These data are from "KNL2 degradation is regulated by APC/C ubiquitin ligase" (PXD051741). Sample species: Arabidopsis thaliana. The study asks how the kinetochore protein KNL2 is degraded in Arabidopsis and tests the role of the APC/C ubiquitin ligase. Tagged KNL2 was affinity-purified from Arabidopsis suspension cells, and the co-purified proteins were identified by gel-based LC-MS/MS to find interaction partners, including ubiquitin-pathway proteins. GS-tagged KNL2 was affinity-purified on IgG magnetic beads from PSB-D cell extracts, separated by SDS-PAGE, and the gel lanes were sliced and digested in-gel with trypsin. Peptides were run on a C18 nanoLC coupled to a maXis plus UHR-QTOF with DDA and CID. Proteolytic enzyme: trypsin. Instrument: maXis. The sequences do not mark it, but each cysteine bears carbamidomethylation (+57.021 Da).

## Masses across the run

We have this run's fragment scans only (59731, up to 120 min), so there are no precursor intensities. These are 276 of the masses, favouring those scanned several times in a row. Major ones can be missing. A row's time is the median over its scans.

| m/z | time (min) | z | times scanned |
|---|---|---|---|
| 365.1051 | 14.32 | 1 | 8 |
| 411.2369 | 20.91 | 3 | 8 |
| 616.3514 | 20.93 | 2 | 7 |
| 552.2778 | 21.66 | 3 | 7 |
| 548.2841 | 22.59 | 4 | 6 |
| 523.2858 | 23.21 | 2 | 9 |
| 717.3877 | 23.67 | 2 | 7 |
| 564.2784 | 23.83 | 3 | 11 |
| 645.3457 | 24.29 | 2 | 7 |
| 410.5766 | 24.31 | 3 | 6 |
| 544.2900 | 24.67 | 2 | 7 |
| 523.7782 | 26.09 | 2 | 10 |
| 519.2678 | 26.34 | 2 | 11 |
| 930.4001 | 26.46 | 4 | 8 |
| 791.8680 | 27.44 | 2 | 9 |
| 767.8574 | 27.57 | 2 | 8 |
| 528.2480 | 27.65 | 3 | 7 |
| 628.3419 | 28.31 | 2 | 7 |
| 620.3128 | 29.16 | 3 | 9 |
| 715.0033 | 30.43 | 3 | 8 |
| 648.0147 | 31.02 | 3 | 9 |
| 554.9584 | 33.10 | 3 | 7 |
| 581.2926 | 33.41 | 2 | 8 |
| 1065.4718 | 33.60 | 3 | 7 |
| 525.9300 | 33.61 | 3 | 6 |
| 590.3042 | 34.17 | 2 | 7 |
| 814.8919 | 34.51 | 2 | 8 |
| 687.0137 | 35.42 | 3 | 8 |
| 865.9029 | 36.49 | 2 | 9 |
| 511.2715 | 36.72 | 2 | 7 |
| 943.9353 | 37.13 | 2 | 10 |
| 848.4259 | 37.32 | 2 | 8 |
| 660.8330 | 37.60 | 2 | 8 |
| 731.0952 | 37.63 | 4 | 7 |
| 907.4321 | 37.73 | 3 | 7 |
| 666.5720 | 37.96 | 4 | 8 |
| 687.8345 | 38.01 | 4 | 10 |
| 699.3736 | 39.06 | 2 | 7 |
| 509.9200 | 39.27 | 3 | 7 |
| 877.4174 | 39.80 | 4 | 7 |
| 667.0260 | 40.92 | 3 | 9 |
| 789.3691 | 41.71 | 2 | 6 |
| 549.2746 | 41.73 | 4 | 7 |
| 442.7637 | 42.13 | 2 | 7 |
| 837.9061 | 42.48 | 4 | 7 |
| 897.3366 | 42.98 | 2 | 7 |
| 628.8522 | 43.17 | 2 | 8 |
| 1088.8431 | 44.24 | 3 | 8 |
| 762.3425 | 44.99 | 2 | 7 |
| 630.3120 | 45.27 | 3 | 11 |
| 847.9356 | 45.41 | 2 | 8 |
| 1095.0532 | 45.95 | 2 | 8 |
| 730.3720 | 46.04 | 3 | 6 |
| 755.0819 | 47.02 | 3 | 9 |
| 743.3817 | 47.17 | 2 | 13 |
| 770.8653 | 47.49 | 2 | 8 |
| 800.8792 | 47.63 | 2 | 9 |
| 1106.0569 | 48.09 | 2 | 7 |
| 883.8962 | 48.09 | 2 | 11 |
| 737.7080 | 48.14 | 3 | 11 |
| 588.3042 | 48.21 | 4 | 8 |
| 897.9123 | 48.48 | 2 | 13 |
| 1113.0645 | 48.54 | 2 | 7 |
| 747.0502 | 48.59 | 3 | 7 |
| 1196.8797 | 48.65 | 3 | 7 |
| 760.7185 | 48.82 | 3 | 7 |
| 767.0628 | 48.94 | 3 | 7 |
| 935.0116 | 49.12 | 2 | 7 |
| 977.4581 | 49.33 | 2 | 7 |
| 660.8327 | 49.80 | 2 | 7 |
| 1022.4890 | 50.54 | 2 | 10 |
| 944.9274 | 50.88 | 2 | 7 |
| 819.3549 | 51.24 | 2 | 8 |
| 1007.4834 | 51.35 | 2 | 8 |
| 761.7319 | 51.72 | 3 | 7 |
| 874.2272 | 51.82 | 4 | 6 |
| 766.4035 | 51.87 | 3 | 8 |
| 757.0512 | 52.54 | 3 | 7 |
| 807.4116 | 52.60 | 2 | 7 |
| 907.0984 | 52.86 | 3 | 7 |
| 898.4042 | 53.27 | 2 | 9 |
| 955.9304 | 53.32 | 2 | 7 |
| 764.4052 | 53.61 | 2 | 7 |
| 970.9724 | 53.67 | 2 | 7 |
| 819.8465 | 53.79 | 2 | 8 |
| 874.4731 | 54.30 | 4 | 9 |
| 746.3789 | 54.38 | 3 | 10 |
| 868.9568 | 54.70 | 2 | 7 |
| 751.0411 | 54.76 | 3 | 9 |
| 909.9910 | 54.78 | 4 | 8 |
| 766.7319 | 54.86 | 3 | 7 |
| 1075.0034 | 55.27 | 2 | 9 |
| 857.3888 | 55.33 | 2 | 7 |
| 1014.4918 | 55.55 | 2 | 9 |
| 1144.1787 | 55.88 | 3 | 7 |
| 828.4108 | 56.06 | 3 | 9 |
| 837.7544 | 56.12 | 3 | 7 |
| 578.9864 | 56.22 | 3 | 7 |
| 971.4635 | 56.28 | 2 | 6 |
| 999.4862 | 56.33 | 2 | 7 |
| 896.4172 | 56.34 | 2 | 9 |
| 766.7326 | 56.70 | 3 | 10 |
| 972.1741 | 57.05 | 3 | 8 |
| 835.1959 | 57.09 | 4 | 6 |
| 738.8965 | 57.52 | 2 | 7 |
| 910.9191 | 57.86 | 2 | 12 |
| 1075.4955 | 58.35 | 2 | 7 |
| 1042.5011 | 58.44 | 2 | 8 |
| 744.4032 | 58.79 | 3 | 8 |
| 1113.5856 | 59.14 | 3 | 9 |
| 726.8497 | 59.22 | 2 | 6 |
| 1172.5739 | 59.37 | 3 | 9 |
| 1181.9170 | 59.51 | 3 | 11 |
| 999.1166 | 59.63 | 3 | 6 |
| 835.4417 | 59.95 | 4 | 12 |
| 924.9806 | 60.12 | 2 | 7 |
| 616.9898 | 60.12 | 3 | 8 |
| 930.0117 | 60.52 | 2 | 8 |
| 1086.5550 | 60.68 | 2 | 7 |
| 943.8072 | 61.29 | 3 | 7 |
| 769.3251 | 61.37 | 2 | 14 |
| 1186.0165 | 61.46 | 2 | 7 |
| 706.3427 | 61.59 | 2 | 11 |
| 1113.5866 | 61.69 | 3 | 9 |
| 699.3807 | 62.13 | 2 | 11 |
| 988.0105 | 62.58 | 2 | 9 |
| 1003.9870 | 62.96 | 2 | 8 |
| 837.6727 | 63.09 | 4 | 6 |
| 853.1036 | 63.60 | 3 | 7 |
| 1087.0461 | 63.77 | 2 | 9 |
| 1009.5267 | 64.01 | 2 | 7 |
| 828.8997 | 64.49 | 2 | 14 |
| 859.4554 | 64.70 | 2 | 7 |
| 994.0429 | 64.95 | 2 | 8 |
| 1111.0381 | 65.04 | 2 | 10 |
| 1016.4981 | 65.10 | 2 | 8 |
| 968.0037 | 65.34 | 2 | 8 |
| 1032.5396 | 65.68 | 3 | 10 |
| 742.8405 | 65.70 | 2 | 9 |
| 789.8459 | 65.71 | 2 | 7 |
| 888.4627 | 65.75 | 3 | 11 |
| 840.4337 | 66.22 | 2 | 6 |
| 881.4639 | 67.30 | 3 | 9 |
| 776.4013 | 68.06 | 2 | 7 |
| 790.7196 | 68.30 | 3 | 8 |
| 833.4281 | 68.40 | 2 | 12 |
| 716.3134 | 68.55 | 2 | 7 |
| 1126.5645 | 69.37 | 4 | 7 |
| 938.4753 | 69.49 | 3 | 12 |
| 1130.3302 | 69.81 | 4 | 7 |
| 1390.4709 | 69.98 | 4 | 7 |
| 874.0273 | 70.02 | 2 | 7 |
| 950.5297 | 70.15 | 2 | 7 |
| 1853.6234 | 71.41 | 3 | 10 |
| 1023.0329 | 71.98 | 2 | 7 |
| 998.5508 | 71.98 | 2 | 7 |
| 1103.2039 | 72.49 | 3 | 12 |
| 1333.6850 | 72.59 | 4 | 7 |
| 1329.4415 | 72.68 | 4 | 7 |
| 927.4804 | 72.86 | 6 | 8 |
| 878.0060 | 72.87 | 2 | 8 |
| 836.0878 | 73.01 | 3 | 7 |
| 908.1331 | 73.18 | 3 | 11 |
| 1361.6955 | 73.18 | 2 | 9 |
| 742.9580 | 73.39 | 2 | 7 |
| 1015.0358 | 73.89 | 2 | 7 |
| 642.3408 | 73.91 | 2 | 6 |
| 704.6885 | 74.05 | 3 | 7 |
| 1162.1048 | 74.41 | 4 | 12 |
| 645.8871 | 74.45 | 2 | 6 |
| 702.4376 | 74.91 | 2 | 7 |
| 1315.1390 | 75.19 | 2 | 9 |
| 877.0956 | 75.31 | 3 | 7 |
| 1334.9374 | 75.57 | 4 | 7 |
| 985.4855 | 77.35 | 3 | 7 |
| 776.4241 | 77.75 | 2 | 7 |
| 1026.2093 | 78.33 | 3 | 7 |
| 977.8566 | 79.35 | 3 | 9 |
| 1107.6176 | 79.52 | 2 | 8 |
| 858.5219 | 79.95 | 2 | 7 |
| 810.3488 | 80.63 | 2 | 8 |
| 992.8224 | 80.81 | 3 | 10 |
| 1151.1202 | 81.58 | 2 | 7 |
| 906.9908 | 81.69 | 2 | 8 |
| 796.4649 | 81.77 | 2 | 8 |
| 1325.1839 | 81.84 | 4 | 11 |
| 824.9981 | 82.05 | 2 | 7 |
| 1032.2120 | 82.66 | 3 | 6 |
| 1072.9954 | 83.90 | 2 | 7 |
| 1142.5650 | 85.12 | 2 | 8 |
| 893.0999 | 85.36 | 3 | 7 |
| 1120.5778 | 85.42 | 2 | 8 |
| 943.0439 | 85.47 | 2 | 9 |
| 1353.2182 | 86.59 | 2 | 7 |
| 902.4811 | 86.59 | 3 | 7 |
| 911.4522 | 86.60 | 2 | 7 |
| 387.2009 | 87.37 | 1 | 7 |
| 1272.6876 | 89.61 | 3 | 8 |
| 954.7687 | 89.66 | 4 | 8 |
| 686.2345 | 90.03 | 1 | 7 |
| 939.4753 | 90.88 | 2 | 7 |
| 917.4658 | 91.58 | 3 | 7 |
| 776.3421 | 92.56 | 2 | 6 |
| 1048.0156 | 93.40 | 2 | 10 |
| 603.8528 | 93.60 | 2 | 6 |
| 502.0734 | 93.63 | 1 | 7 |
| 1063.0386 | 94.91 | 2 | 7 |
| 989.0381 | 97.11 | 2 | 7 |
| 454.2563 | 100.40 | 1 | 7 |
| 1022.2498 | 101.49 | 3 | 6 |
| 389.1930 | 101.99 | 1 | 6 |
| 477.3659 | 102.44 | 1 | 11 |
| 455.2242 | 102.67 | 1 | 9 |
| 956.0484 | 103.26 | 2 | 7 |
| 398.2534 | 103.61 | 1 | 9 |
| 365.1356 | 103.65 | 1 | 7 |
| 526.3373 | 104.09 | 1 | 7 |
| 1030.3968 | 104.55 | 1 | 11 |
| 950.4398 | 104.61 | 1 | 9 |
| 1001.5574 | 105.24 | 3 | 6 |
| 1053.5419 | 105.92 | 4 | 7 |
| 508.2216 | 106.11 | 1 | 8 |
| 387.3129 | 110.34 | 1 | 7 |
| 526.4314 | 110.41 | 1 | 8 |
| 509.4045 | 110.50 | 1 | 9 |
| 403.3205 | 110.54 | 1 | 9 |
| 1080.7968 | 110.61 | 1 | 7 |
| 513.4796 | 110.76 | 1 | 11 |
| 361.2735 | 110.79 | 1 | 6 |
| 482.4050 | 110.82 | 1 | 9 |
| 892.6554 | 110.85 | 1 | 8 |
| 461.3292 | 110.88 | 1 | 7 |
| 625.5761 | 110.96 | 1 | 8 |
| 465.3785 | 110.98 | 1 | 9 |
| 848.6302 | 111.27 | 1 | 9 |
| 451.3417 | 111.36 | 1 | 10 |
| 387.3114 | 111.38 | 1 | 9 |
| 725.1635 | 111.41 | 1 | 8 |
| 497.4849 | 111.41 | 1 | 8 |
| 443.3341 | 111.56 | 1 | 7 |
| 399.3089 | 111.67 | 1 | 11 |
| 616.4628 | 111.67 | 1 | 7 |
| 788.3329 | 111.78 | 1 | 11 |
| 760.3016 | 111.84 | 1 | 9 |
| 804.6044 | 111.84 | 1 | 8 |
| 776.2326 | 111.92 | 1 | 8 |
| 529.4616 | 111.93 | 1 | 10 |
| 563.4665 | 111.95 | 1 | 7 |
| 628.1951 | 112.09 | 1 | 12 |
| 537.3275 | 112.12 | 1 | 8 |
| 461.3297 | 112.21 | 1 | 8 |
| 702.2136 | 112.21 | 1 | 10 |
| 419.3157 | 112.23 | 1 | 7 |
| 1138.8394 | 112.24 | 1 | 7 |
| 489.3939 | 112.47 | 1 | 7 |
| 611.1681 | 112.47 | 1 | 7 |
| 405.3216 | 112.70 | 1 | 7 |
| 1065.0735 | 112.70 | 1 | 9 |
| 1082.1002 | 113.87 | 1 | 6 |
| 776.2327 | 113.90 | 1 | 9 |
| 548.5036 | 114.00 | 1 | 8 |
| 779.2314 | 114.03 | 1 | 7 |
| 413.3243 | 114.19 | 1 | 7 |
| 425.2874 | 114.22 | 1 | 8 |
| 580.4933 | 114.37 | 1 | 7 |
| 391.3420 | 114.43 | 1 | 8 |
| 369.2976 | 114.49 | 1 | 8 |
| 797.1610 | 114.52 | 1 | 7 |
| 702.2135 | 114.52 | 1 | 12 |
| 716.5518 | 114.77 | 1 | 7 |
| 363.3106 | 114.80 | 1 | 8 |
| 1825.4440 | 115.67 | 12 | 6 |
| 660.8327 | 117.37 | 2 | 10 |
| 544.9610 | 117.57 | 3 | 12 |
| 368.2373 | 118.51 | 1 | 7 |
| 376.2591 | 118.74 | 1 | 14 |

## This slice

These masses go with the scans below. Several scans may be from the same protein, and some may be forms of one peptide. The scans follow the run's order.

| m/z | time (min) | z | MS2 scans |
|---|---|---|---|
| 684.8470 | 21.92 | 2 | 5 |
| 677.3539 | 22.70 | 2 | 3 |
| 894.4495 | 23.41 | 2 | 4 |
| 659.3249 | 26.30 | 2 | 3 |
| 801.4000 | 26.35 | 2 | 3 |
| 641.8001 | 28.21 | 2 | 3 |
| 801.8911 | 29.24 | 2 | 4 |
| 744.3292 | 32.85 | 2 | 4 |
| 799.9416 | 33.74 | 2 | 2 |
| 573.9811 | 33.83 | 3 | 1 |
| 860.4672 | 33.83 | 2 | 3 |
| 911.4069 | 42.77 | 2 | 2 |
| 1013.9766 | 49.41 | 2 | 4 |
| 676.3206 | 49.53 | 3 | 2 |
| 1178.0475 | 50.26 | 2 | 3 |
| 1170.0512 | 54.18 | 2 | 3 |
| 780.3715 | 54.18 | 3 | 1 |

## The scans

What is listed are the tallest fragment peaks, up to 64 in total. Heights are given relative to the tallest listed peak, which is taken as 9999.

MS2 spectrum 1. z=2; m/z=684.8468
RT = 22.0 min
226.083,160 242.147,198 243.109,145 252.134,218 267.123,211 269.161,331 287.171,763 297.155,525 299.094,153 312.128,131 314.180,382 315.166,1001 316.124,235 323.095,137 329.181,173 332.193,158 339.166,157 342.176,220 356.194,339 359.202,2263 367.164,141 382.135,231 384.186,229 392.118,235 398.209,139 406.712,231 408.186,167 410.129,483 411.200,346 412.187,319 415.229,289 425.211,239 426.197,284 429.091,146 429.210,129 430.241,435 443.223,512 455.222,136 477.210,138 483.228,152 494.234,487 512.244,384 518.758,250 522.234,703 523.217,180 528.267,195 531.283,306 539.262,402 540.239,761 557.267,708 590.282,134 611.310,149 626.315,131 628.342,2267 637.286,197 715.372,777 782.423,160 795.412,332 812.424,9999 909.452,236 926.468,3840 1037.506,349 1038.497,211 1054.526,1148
Ranking:
#1 GGSLQNPSPTAPSR | 99%
Explained peaks: 243.109: int. QN; 287.171: a4; 297.155: b4-H2O; 315.166: b4; 329.181: int. SLQ; 342.176: y3-NH3; 356.194: int. LQN; 359.202: y3; 406.712: y8++; 415.229: a5; 425.211: b5-H2O; 426.197: b5-NH3; 430.241: y4; 443.223: b5; 455.222: y9-NH3++; 518.758: y10-H2O++; 531.283: y5; 540.239: b6-NH3; 557.267: b6; 611.310: y6-NH3; 628.342: y6; 715.372: y7; 812.424: y8; 926.468: y9; 1037.506: y10-NH3; 1054.526: y10

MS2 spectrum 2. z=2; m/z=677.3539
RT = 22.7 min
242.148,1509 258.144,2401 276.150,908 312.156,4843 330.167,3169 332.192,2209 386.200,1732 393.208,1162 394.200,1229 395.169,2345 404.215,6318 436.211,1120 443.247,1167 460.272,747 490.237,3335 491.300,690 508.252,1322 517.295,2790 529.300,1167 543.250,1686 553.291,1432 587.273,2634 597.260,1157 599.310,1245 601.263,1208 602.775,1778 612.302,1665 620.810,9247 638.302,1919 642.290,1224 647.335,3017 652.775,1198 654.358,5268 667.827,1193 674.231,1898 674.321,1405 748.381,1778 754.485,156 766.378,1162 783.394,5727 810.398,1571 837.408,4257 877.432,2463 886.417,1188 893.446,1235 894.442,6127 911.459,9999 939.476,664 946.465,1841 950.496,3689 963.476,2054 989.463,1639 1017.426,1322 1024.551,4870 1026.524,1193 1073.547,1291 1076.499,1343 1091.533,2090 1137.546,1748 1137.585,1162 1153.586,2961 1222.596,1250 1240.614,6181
Ranking:
#1 ISELQEHIQEK | 99%
Explained peaks: 242.148: int. LQ; 258.144: y2-H2O; 312.156: b3-H2O; 330.167: b3; 386.200: y3-H2O; 395.169: int. QEH; 404.215: y3; 443.247: b4; 508.252: int. LQEH; 517.295: y4; 553.291: b5-H2O; 612.302: y10-NH3++; 620.810: y10++; 654.358: y5; 766.378: y6-NH3; 783.394: y6; 837.408: b7; 893.446: y7-H2O; 894.442: y7-NH3; 911.459: y7; 950.496: b8; 1024.551: y8; 1153.586: y9; 1222.596: y10-H2O; 1240.614: y10

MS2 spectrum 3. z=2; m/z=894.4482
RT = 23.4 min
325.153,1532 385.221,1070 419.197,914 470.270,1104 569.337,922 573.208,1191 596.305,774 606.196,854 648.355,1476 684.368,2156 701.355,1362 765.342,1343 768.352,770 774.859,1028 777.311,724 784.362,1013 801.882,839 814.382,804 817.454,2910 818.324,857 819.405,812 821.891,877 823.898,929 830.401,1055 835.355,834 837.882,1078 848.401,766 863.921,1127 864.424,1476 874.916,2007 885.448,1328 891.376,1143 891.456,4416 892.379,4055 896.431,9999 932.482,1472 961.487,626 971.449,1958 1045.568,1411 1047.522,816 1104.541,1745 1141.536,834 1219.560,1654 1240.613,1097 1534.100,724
Ranking:
#1 GKGQVVDGDN(deam)GIVYTHK | 99%
Explained peaks: 385.221: y3; 470.270: b5; 569.337: b6; 684.368: b7; 801.882: y15++; 817.454: y7; 885.448: precursor-H2O++; 932.482: y8; 971.449: b10; 1047.522: y9; 1104.541: y10; 1141.536: b12; 1219.560: y11; 1240.613: b13

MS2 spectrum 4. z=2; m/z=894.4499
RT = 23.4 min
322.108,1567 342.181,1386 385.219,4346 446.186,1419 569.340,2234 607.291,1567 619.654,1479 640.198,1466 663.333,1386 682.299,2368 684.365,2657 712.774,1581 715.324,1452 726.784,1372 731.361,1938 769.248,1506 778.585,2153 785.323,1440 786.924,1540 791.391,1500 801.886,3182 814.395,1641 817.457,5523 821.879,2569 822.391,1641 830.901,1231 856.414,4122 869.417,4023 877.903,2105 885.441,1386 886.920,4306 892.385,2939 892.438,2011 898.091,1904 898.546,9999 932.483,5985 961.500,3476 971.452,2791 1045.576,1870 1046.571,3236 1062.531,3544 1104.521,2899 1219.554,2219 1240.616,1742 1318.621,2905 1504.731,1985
Same precursor as scan 3 and at about the same time. Shared peaks include that scan's b10, b13, y3, y7, y8, y10, y11 and y15++.
Ranking:
#1 GKGQVVDGDN(deam)GIVYTHK | 99%
Explained peaks: 385.219: y3; 569.340: b6; 684.365: b7; 801.886: y15++; 817.457: y7; 856.414: b9; 885.441: precursor-H2O++; 932.483: y8; 971.452: b10; 1104.521: y10; 1219.554: y11; 1240.616: b13; 1318.621: y12; 1504.731: b15

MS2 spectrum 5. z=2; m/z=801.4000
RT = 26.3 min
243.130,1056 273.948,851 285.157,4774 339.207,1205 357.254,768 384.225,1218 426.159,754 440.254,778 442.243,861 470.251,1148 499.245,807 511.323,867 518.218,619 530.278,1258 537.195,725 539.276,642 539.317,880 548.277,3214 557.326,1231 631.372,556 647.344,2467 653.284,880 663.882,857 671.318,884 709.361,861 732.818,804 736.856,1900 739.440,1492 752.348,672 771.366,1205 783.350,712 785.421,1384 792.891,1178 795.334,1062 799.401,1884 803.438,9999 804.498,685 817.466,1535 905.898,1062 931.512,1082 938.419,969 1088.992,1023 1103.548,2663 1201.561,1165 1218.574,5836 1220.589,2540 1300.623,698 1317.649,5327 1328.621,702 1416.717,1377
Ranking:
#1 GQVVDGDNGIVYTHK | 99%
Explained peaks: 285.157: b3; 384.225: b4; 499.245: b5; 530.278: y4-H2O; 548.277: y4; 647.344: y5; 653.284: b7-H2O; 792.891: precursor-NH3++; 817.466: y7; 931.512: y8; 938.419: b10-NH3; 1103.548: y10; 1201.561: y11-NH3; 1218.574: y11; 1300.623: b13-H2O; 1317.649: y12; 1416.717: y13

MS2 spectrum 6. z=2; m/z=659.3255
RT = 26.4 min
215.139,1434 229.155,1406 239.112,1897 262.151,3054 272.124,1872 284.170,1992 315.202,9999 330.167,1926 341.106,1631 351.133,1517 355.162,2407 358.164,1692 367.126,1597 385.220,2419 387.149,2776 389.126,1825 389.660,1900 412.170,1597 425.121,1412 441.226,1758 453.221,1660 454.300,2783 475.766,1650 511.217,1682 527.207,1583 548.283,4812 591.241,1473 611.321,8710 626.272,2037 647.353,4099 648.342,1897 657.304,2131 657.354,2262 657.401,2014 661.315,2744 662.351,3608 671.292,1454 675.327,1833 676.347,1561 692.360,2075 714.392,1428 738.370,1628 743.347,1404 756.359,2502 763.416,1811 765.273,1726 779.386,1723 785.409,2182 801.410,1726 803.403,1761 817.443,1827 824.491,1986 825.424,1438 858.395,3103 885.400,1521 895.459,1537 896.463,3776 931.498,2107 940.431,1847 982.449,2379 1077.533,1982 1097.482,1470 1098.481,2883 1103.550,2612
Compared with scan 5, this peptide measures about 284.15 Da lighter. The peaks in common include that scan's y4, y5, y8 and y10.
Ranking:
#1 VDGDNGIVYTHK | 99%
Explained peaks: 272.124: b3; 284.170: y2; 385.220: y3; 387.149: b4; 548.283: y4; 647.353: y5; 671.292: b7; 817.443: y7; 931.498: y8; 1103.550: y10

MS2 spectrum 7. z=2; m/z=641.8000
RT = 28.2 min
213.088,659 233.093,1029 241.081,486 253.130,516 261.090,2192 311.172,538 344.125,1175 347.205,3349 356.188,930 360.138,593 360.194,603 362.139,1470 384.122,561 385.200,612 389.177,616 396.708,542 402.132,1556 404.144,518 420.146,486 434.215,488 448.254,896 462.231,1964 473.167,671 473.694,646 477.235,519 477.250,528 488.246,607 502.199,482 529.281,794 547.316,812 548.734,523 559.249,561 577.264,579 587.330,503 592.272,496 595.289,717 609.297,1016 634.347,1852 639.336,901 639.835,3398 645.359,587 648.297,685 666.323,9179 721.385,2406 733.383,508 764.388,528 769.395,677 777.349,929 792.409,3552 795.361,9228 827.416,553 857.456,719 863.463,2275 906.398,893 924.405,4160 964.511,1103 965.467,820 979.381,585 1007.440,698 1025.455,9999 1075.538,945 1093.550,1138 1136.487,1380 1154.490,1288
Ranking:
#1 (ac)-M(ox)ETAASSVATTR | 99%
Explained peaks: 360.194: y3-NH3; 396.708: y8++; 402.132: b3-H2O; 420.146: b3; 448.254: y4; 473.167: b4-H2O; 547.316: y5; 634.347: y6; 721.385: y7; 792.409: y8; 863.463: y9; 906.398: b9; 964.511: y10; 1007.440: b10; 1075.538: y11-H2O; 1093.550: y11

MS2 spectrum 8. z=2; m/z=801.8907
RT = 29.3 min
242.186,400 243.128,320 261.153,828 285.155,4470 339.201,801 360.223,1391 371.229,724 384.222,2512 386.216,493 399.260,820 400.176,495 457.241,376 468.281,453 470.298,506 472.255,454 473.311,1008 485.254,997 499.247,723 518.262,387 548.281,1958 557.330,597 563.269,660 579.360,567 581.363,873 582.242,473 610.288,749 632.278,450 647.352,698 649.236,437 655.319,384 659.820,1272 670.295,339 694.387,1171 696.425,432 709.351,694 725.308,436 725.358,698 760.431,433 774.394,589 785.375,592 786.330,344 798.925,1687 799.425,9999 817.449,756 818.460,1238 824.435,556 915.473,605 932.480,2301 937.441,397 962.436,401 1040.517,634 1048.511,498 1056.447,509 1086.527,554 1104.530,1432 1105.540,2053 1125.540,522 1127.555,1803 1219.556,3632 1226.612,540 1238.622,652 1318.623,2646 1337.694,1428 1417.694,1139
Compared with scan 5, the neutral mass is about 0.98 Da heavier. Shared peaks include scan 5's b3, b4, b5, y4, y5 and y7. Shifted by that mass: scan 5's y8 to 932.480, y10 to 1104.530, y11 to 1219.556, y12 to 1318.623, y13 to 1417.694.
Ranking:
#1 GQVVDGDN(deam)GIVYTHK | 99%
Explained peaks: 285.155: b3; 384.222: b4; 499.247: b5; 548.281: y4; 610.288: y11++; 647.352: y5; 659.820: y12++; 709.351: y13++; 760.431: y6; 786.330: b8; 817.449: y7; 932.480: y8; 1086.527: y10-H2O; 1104.530: y10; 1219.556: y11; 1318.623: y12; 1417.694: y13

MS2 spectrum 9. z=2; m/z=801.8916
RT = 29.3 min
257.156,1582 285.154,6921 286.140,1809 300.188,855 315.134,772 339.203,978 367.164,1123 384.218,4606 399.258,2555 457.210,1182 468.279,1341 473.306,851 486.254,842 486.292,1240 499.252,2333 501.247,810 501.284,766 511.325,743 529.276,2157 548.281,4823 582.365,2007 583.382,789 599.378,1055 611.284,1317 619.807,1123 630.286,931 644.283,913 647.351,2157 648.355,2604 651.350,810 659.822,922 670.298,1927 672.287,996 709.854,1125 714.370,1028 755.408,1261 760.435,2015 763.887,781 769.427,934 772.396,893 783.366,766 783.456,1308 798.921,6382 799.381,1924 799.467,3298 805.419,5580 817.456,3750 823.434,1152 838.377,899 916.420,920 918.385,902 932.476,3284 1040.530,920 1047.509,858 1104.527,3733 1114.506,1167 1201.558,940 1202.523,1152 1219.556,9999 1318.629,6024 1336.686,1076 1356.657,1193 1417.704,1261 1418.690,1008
The same precursor as scan 8 and at about the same time. Recurring here: that scan's y6, y7, y8, y10, y11, y12, y12++ and y13.
Ranking:
#1 GQVVDGDN(deam)GIVYTHK | 99%
Explained peaks: 285.154: b3; 286.140: int. N(deam)GI; 384.218: b4; 499.252: b5; 501.247: int. VYTH; 548.281: y4; 647.351: y5; 659.822: y12++; 760.435: y6; 817.456: y7; 932.476: y8; 1047.509: y9; 1104.527: y10; 1202.523: y11-NH3; 1219.556: y11; 1318.629: y12; 1417.704: y13

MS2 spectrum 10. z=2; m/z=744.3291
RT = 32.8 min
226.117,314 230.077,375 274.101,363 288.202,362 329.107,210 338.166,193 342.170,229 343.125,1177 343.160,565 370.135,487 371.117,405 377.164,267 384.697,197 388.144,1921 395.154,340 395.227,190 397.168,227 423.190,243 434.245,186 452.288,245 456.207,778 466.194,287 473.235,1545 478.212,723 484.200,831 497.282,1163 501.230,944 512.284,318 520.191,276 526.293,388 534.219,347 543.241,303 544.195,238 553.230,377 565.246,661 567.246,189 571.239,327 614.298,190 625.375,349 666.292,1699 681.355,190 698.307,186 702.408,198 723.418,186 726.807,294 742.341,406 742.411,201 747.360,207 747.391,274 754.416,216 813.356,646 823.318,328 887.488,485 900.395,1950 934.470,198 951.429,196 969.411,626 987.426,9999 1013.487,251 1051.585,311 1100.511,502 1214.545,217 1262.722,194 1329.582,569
Ranking:
#1 SADNISSFTSTDDK | 99%
Explained peaks: 230.077: int. DN; 274.101: b3; 343.160: int. DNI; 370.135: b4-H2O; 371.117: b4-NH3; 377.164: y3; 388.144: b4; 473.235: a5; 478.212: y4; 484.200: b5-NH3; 501.230: b5; 565.246: y5; 571.239: b6-NH3; 666.292: y6; 813.356: y7; 900.395: y8; 969.411: y9-H2O; 987.426: y9; 1100.511: y10; 1214.545: y11; 1329.582: y12

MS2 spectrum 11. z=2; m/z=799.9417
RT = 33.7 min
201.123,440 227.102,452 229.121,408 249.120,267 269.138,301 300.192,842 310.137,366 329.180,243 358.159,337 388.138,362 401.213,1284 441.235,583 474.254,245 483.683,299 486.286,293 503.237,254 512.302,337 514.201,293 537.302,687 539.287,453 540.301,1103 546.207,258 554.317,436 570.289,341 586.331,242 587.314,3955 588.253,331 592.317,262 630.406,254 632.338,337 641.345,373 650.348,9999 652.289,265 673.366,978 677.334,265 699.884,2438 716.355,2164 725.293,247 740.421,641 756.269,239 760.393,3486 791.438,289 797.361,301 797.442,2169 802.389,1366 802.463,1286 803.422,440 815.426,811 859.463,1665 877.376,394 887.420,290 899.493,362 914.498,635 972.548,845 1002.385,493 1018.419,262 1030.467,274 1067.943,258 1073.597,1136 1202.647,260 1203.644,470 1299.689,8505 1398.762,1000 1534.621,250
Ranking:
#1 SIVPETLVSSGKPER | 99%
Explained peaks: 201.123: b2; 227.102: int. PE; 300.192: b3; 401.213: y3; 441.235: int. PETL; 537.302: y10++; 540.301: int. PETLV; 586.331: y5; 641.345: y12-H2O++; 650.348: y12++; 673.366: y6; 699.884: y13++; 740.421: b7; 760.393: y7; 791.438: precursor-NH3++; 859.463: y8; 972.548: y9; 1073.597: y10; 1202.647: y11; 1299.689: y12; 1398.762: y13
Probably co-isolated: VEEEEESSTVNEGDDKSGETEVVEPSEVR, charge 4, m/z 799.36; its peaks: 358.159: b3; 587.314: y5; 716.355: y6; 815.426: y7; 914.498: y8

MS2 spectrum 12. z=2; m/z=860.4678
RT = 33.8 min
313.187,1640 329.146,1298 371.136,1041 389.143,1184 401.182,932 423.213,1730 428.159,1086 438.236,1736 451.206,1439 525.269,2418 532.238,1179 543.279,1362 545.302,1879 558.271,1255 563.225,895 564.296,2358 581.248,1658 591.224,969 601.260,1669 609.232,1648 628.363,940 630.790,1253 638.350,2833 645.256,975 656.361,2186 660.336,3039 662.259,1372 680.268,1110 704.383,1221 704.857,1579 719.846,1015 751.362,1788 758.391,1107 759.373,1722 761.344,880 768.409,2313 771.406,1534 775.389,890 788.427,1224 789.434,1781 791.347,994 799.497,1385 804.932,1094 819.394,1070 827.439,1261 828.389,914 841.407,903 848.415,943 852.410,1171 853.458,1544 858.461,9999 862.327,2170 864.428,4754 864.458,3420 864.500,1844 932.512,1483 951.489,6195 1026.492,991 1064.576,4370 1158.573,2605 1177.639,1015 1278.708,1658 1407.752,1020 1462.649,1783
Ranking:
#1 IAQETILYKDEQLR | 99%
Explained peaks: 313.187: b3; 329.146: int. AQE; 525.269: b5-H2O; 543.279: b5; 545.302: y4; 638.350: b6-H2O; 656.361: b6; 660.336: y5; 704.383: y11++; 768.409: y12++; 771.406: y6-NH3; 788.427: y6; 932.512: b8; 951.489: y7; 1064.576: y8; 1278.708: y10; 1407.752: y11

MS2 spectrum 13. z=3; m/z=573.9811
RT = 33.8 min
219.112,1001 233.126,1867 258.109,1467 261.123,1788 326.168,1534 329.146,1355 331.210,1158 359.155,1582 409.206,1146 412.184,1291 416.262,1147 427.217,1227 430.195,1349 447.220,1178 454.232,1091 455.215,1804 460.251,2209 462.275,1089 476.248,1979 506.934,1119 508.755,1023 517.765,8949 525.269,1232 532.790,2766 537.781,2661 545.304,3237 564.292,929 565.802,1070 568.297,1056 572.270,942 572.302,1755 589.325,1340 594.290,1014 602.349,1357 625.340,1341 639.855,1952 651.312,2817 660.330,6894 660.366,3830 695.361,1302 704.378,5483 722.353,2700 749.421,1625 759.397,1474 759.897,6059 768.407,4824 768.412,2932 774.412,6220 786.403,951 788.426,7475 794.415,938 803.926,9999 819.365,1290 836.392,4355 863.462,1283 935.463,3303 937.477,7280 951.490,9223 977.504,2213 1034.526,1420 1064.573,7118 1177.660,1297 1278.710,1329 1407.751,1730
Same neutral mass as scan 12, at another charge and at about the same time. Recurring here: scan 12's y5, y6, y7, y8, y10, y11, y11++ and y12++.
Ranking:
#1 IAQETILYKDEQLR | 99%
Explained peaks: 258.109: int. QE; 329.146: int. AQE; 359.155: int. QET; 416.262: y3; 430.195: int. AQET; 476.248: y7++; 525.269: b5-H2O; 532.790: y8++; 545.304: y4; 639.855: y10++; 660.330: y5; 704.378: y11++; 759.397: y12-H2O++; 759.897: y12-NH3++; 768.407: y12++; 788.426: y6; 803.926: y13++; 951.490: y7; 1064.573: y8; 1177.660: y9; 1278.710: y10; 1407.751: y11

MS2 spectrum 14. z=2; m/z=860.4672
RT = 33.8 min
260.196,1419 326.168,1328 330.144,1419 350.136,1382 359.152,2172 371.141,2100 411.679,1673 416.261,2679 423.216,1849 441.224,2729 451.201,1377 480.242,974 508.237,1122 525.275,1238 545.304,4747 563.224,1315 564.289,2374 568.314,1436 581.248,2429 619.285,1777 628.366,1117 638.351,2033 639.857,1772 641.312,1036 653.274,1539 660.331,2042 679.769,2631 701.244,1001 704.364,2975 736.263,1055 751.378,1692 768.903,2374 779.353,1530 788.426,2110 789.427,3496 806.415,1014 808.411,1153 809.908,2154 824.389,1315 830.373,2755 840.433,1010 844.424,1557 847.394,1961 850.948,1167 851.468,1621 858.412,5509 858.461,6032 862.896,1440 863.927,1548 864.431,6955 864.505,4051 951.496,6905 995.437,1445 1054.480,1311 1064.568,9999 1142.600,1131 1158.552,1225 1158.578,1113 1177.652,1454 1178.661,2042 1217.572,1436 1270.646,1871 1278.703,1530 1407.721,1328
Same precursor as scan 12 and at about the same time. The peaks in common include scan 12's y4, y5, y6, y7, y8 and y10.
Ranking:
#1 IAQETILYKDEQLR | 99%
Explained peaks: 359.152: int. QET; 416.261: y3; 545.304: y4; 638.351: b6-H2O; 639.857: y10++; 660.331: y5; 788.426: y6; 851.468: precursor-H2O++; 951.496: y7; 1064.568: y8; 1177.652: y9; 1178.661: y9 isotope; 1278.703: y10

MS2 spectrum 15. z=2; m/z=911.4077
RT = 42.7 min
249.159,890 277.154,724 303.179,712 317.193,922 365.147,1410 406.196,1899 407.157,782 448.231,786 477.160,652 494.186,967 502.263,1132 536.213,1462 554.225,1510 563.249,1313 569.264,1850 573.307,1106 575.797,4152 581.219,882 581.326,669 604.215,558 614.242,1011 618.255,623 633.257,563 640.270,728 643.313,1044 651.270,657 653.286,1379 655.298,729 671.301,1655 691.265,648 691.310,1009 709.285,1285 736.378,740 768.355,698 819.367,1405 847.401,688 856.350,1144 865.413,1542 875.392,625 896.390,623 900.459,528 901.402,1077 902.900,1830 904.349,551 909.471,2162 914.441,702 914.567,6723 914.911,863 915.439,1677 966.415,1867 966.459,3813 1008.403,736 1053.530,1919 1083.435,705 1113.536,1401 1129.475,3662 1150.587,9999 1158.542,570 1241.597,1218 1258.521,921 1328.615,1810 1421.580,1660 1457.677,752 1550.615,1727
Ranking:
#1 SNYESQFTEYANAAAR | 99%
Explained peaks: 317.193: y3; 365.147: b3; 407.157: int. NYE; 477.160: b4-NH3; 494.186: b4; 573.307: y6; 581.219: b5; 691.265: b6-H2O; 709.285: b6; 736.378: y7; 847.401: y8-H2O; 856.350: b7; 865.413: y8; 902.900: precursor-NH3++; 966.459: y9; 1113.536: y10; 1241.597: y11; 1328.615: y12; 1457.677: y13

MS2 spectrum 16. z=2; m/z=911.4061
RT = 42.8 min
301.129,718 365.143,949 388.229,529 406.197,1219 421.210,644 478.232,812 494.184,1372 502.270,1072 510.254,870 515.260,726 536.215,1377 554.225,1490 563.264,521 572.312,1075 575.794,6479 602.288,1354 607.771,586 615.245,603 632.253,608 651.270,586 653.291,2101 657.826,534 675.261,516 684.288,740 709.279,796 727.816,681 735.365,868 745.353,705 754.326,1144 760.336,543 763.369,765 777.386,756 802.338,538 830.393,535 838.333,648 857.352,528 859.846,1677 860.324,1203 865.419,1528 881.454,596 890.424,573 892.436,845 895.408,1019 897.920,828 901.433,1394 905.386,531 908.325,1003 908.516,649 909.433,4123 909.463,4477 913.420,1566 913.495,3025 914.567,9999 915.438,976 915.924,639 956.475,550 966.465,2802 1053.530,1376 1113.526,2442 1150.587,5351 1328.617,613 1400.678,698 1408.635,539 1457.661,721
The same precursor as scan 15 and at about the same time. Shared peaks include scan 15's b3, b4, b6, y8, y9, y10, y12 and y13.
Ranking:
#1 SNYESQFTEYANAAAR | 90%
Explained peaks: 365.143: b3; 388.229: y4; 494.184: b4; 502.270: y5; 709.279: b6; 838.333: b7-H2O; 865.419: y8; 966.465: y9; 1113.526: y10; 1328.617: y12; 1457.661: y13

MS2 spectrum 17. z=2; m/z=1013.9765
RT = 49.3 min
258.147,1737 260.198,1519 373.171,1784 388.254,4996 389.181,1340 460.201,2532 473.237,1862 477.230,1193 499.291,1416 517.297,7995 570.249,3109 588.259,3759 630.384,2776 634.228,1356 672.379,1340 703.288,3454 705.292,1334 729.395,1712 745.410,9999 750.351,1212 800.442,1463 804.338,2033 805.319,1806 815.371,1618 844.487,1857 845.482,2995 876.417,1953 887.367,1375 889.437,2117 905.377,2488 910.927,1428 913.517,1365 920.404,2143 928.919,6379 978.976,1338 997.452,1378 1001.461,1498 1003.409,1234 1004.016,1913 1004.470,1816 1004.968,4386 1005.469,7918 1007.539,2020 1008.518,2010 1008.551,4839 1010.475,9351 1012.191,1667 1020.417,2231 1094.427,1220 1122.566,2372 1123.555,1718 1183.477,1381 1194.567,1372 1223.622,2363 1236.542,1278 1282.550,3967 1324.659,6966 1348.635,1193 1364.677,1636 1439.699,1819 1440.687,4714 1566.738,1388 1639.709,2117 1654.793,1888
Ranking:
#1 AVSDSQDTTDYVDLEQLK | 99%
Explained peaks: 258.147: b3; 260.198: y2; 373.171: b4; 388.254: y3; 460.201: b5; 499.291: y4-H2O; 517.297: y4; 570.249: b6-H2O; 588.259: b6; 630.384: y5; 703.288: b7; 745.410: y6; 804.338: b8; 844.487: y7; 876.417: y15-H2O++; 887.367: b9-H2O; 905.377: b9; 920.404: y16-NH3++; 928.919: y16++; 1004.968: precursor-H2O++; 1005.469: precursor-NH3++; 1007.539: y8; 1020.417: b10; 1122.566: y9; 1183.477: b11; 1223.622: y10; 1282.550: b12; 1324.659: y11; 1439.699: y12; 1639.709: b15; 1654.793: y14

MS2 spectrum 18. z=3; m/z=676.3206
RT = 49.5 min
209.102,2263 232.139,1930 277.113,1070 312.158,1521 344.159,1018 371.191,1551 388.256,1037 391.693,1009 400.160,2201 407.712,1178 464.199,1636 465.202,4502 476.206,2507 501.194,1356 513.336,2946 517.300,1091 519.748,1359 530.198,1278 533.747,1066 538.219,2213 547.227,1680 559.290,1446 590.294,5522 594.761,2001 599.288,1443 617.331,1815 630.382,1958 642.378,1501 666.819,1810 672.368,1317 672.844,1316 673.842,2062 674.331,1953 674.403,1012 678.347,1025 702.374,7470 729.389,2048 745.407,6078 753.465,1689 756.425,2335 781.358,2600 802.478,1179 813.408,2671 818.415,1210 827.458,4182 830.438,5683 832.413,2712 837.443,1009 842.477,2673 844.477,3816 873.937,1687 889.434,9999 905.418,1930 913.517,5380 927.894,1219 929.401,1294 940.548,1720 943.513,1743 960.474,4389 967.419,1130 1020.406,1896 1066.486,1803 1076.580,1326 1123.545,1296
The same neutral mass as scan 17, at another charge and at about the same time. Shared peaks include scan 17's b10, y3, y4, y5, y6 and y7.
Ranking:
#1 AVSDSQDTTDYVDLEQLK | 90%
Explained peaks: 388.256: y3; 517.300: y4; 630.382: y5; 745.407: y6; 827.458: y7-NH3; 844.477: y7; 1020.406: b10

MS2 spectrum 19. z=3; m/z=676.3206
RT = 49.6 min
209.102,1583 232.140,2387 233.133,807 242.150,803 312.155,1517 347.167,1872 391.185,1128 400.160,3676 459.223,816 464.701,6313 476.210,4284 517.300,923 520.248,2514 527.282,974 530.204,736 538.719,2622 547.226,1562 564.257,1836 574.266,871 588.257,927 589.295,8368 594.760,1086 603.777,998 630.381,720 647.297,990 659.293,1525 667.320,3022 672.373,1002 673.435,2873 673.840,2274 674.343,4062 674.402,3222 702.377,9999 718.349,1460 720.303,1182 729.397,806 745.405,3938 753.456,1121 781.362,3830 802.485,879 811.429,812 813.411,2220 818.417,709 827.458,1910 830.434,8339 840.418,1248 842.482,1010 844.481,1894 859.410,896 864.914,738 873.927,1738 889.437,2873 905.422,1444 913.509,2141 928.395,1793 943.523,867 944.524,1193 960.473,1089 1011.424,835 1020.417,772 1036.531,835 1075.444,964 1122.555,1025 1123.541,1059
The same precursor as scan 18 and at about the same time. The peaks in common include that scan's b10, y4, y5, y6 and y7.
Ranking:
#1 AVSDSQDTTDYVDLEQLK | 90%
Explained peaks: 517.300: y4; 588.257: b6; 630.381: y5; 745.405: y6; 827.458: y7-NH3; 844.481: y7; 1020.417: b10; 1122.555: y9

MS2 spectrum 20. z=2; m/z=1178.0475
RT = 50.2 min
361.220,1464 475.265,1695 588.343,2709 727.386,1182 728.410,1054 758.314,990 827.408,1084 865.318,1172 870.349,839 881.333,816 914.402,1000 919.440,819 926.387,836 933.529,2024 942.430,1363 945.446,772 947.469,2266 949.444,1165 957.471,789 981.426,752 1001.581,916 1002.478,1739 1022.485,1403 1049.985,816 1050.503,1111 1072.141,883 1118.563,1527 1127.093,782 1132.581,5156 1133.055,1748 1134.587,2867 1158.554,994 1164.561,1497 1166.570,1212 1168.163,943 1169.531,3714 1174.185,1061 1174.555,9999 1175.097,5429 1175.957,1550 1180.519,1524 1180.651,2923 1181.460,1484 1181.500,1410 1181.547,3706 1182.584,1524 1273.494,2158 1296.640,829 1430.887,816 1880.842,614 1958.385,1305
Ranking:
#1 EQDGYSNSEM(ox)LQQQILNVSR | 60%
#2 something else | 40%
Explained peaks: 361.220: y3; 475.265: y4; 588.343: y5; 881.333: b8; 1169.531: precursor-NH3++; 1880.842: b16

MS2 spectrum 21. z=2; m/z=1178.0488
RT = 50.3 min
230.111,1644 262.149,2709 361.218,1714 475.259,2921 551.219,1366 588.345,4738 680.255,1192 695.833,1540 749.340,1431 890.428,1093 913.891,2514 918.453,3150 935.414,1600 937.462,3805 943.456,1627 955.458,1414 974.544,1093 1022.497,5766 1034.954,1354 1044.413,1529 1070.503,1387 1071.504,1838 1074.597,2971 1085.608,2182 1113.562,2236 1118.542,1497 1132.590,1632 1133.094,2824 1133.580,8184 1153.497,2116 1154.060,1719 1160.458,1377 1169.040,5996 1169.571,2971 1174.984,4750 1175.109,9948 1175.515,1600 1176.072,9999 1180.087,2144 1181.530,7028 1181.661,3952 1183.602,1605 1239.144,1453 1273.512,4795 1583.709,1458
Ranking:
#1 EQDGYSNSEM(ox)LQQQILNVSR | 90%
Explained peaks: 230.111: a2; 262.149: y2; 361.218: y3; 475.259: y4; 588.345: y5; 680.255: b6; 1085.608: y9; 1169.040: precursor-H2O++; 1181.661: y10-NH3

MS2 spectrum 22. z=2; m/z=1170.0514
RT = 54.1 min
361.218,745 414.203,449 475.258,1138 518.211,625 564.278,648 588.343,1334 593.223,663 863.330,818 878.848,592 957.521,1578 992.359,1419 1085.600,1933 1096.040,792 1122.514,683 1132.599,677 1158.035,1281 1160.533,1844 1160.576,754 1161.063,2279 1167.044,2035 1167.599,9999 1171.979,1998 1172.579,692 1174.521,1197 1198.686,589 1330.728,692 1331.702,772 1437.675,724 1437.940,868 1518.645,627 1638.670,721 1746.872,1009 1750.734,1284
Relative to scan 21, this peptide measures about 15.99 Da lighter. Recurring here: that scan's y3, y4, y5 and y9.
Ranking:
#1 EQDGYSNSEMLQQQILNVSR | 90%
Explained peaks: 361.218: y3; 475.258: y4; 588.343: y5; 593.223: b5; 992.359: b9-H2O; 1085.600: y9; 1198.686: y10; 1638.670: b14; 1746.872: y15

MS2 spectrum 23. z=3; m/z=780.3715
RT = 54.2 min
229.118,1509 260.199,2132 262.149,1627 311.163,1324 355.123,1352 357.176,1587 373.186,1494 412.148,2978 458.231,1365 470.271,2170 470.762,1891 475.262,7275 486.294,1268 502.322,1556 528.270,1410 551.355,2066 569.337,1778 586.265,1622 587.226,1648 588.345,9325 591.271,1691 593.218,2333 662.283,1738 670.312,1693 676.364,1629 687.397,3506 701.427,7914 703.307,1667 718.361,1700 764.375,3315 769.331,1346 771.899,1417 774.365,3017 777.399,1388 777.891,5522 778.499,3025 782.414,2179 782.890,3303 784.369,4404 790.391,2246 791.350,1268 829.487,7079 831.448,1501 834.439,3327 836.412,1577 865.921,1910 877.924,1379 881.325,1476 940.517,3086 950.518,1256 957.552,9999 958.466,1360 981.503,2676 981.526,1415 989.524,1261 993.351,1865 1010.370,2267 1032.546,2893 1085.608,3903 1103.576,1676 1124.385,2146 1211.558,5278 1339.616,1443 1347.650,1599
Same neutral mass as scan 22, in a different charge state and at about the same time. The peaks in common include that scan's b5, y4, y5 and y9.
Ranking:
#1 EQDGYSNSEMLQQQILNVSR | 99%
Explained peaks: 262.149: y2; 355.123: b3-H2O; 412.148: b4-H2O; 458.231: y4-NH3; 470.271: y8-H2O++; 470.762: y8-NH3++; 475.262: y4; 588.345: y5; 593.218: b5; 701.427: y6; 774.365: precursor-H2O+++; 829.487: y7; 881.325: b8; 940.517: y8-NH3; 957.552: y8; 993.351: b9-NH3; 1010.370: b9; 1085.608: y9; 1124.385: b10-NH3

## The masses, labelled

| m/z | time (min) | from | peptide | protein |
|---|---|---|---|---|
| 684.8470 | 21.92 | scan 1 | GGSLQNPSPTAPSR | DUF7725 domain-containing protein (A0A178UAS7) |
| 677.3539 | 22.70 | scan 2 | ISELQEHIQEK | DUF7725 domain-containing protein (A0A178UAS7) |
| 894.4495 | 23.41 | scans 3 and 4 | GKGQVVDGDN(deam)GIVYTHK | P5CSB |
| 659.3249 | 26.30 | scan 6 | VDGDNGIVYTHK | P5CSB |
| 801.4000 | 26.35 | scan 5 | GQVVDGDNGIVYTHK | P5CSB |
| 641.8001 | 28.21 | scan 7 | (ac)-M(ox)ETAASSVATTR | DUF7725 domain-containing protein (A0A178UAS7) |
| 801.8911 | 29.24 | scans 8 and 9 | GQVVDGDN(deam)GIVYTHK | P5CSB |
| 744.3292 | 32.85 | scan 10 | SADNISSFTSTDDK | DUF7725 domain-containing protein (A0A178UAS7) |
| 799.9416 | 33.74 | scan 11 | SIVPETLVSSGKPER | DUF7725 domain-containing protein (A0A178UAS7) |
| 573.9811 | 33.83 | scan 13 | IAQETILYKDEQLR | DUF7725 domain-containing protein (A0A178UAS7) |
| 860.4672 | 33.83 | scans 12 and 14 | IAQETILYKDEQLR | DUF7725 domain-containing protein (A0A178UAS7) |
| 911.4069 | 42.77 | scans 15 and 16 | SNYESQFTEYANAAAR | DUF7725 domain-containing protein (A0A178UAS7) |
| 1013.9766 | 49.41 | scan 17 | AVSDSQDTTDYVDLEQLK | DUF7725 domain-containing protein (A0A178UAS7) |
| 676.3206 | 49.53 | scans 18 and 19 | AVSDSQDTTDYVDLEQLK | DUF7725 domain-containing protein (A0A178UAS7) |
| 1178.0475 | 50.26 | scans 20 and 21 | EQDGYSNSEM(ox)LQQQILNVSR | DUF7725 domain-containing protein (A0A178UAS7) |
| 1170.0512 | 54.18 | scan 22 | EQDGYSNSEMLQQQILNVSR | DUF7725 domain-containing protein (A0A178UAS7) |
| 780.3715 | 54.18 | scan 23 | EQDGYSNSEMLQQQILNVSR | DUF7725 domain-containing protein (A0A178UAS7) |

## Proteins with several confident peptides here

- Scans 1, 2, 7, 10, 11, 12, 13, 14, 15, 16, 17, 18, 19, 21, 22 and 23: 9 peptides of DUF7725 domain-containing protein (At5g53620, A0A178UAS7). These scans cover residues 1-26, 31-48, 63-82, 109-124, 195-205, 218-231, 341-354 and 529-543 of its 682 residues. Scan 20 may belong here too.
- Scans 3, 4, 5, 6, 8 and 9: 3 peptides of Delta-1-pyrroline-5-carboxylate synthase B (P5CSB, P54888). These scans cover residues 695-711 of its 726 residues.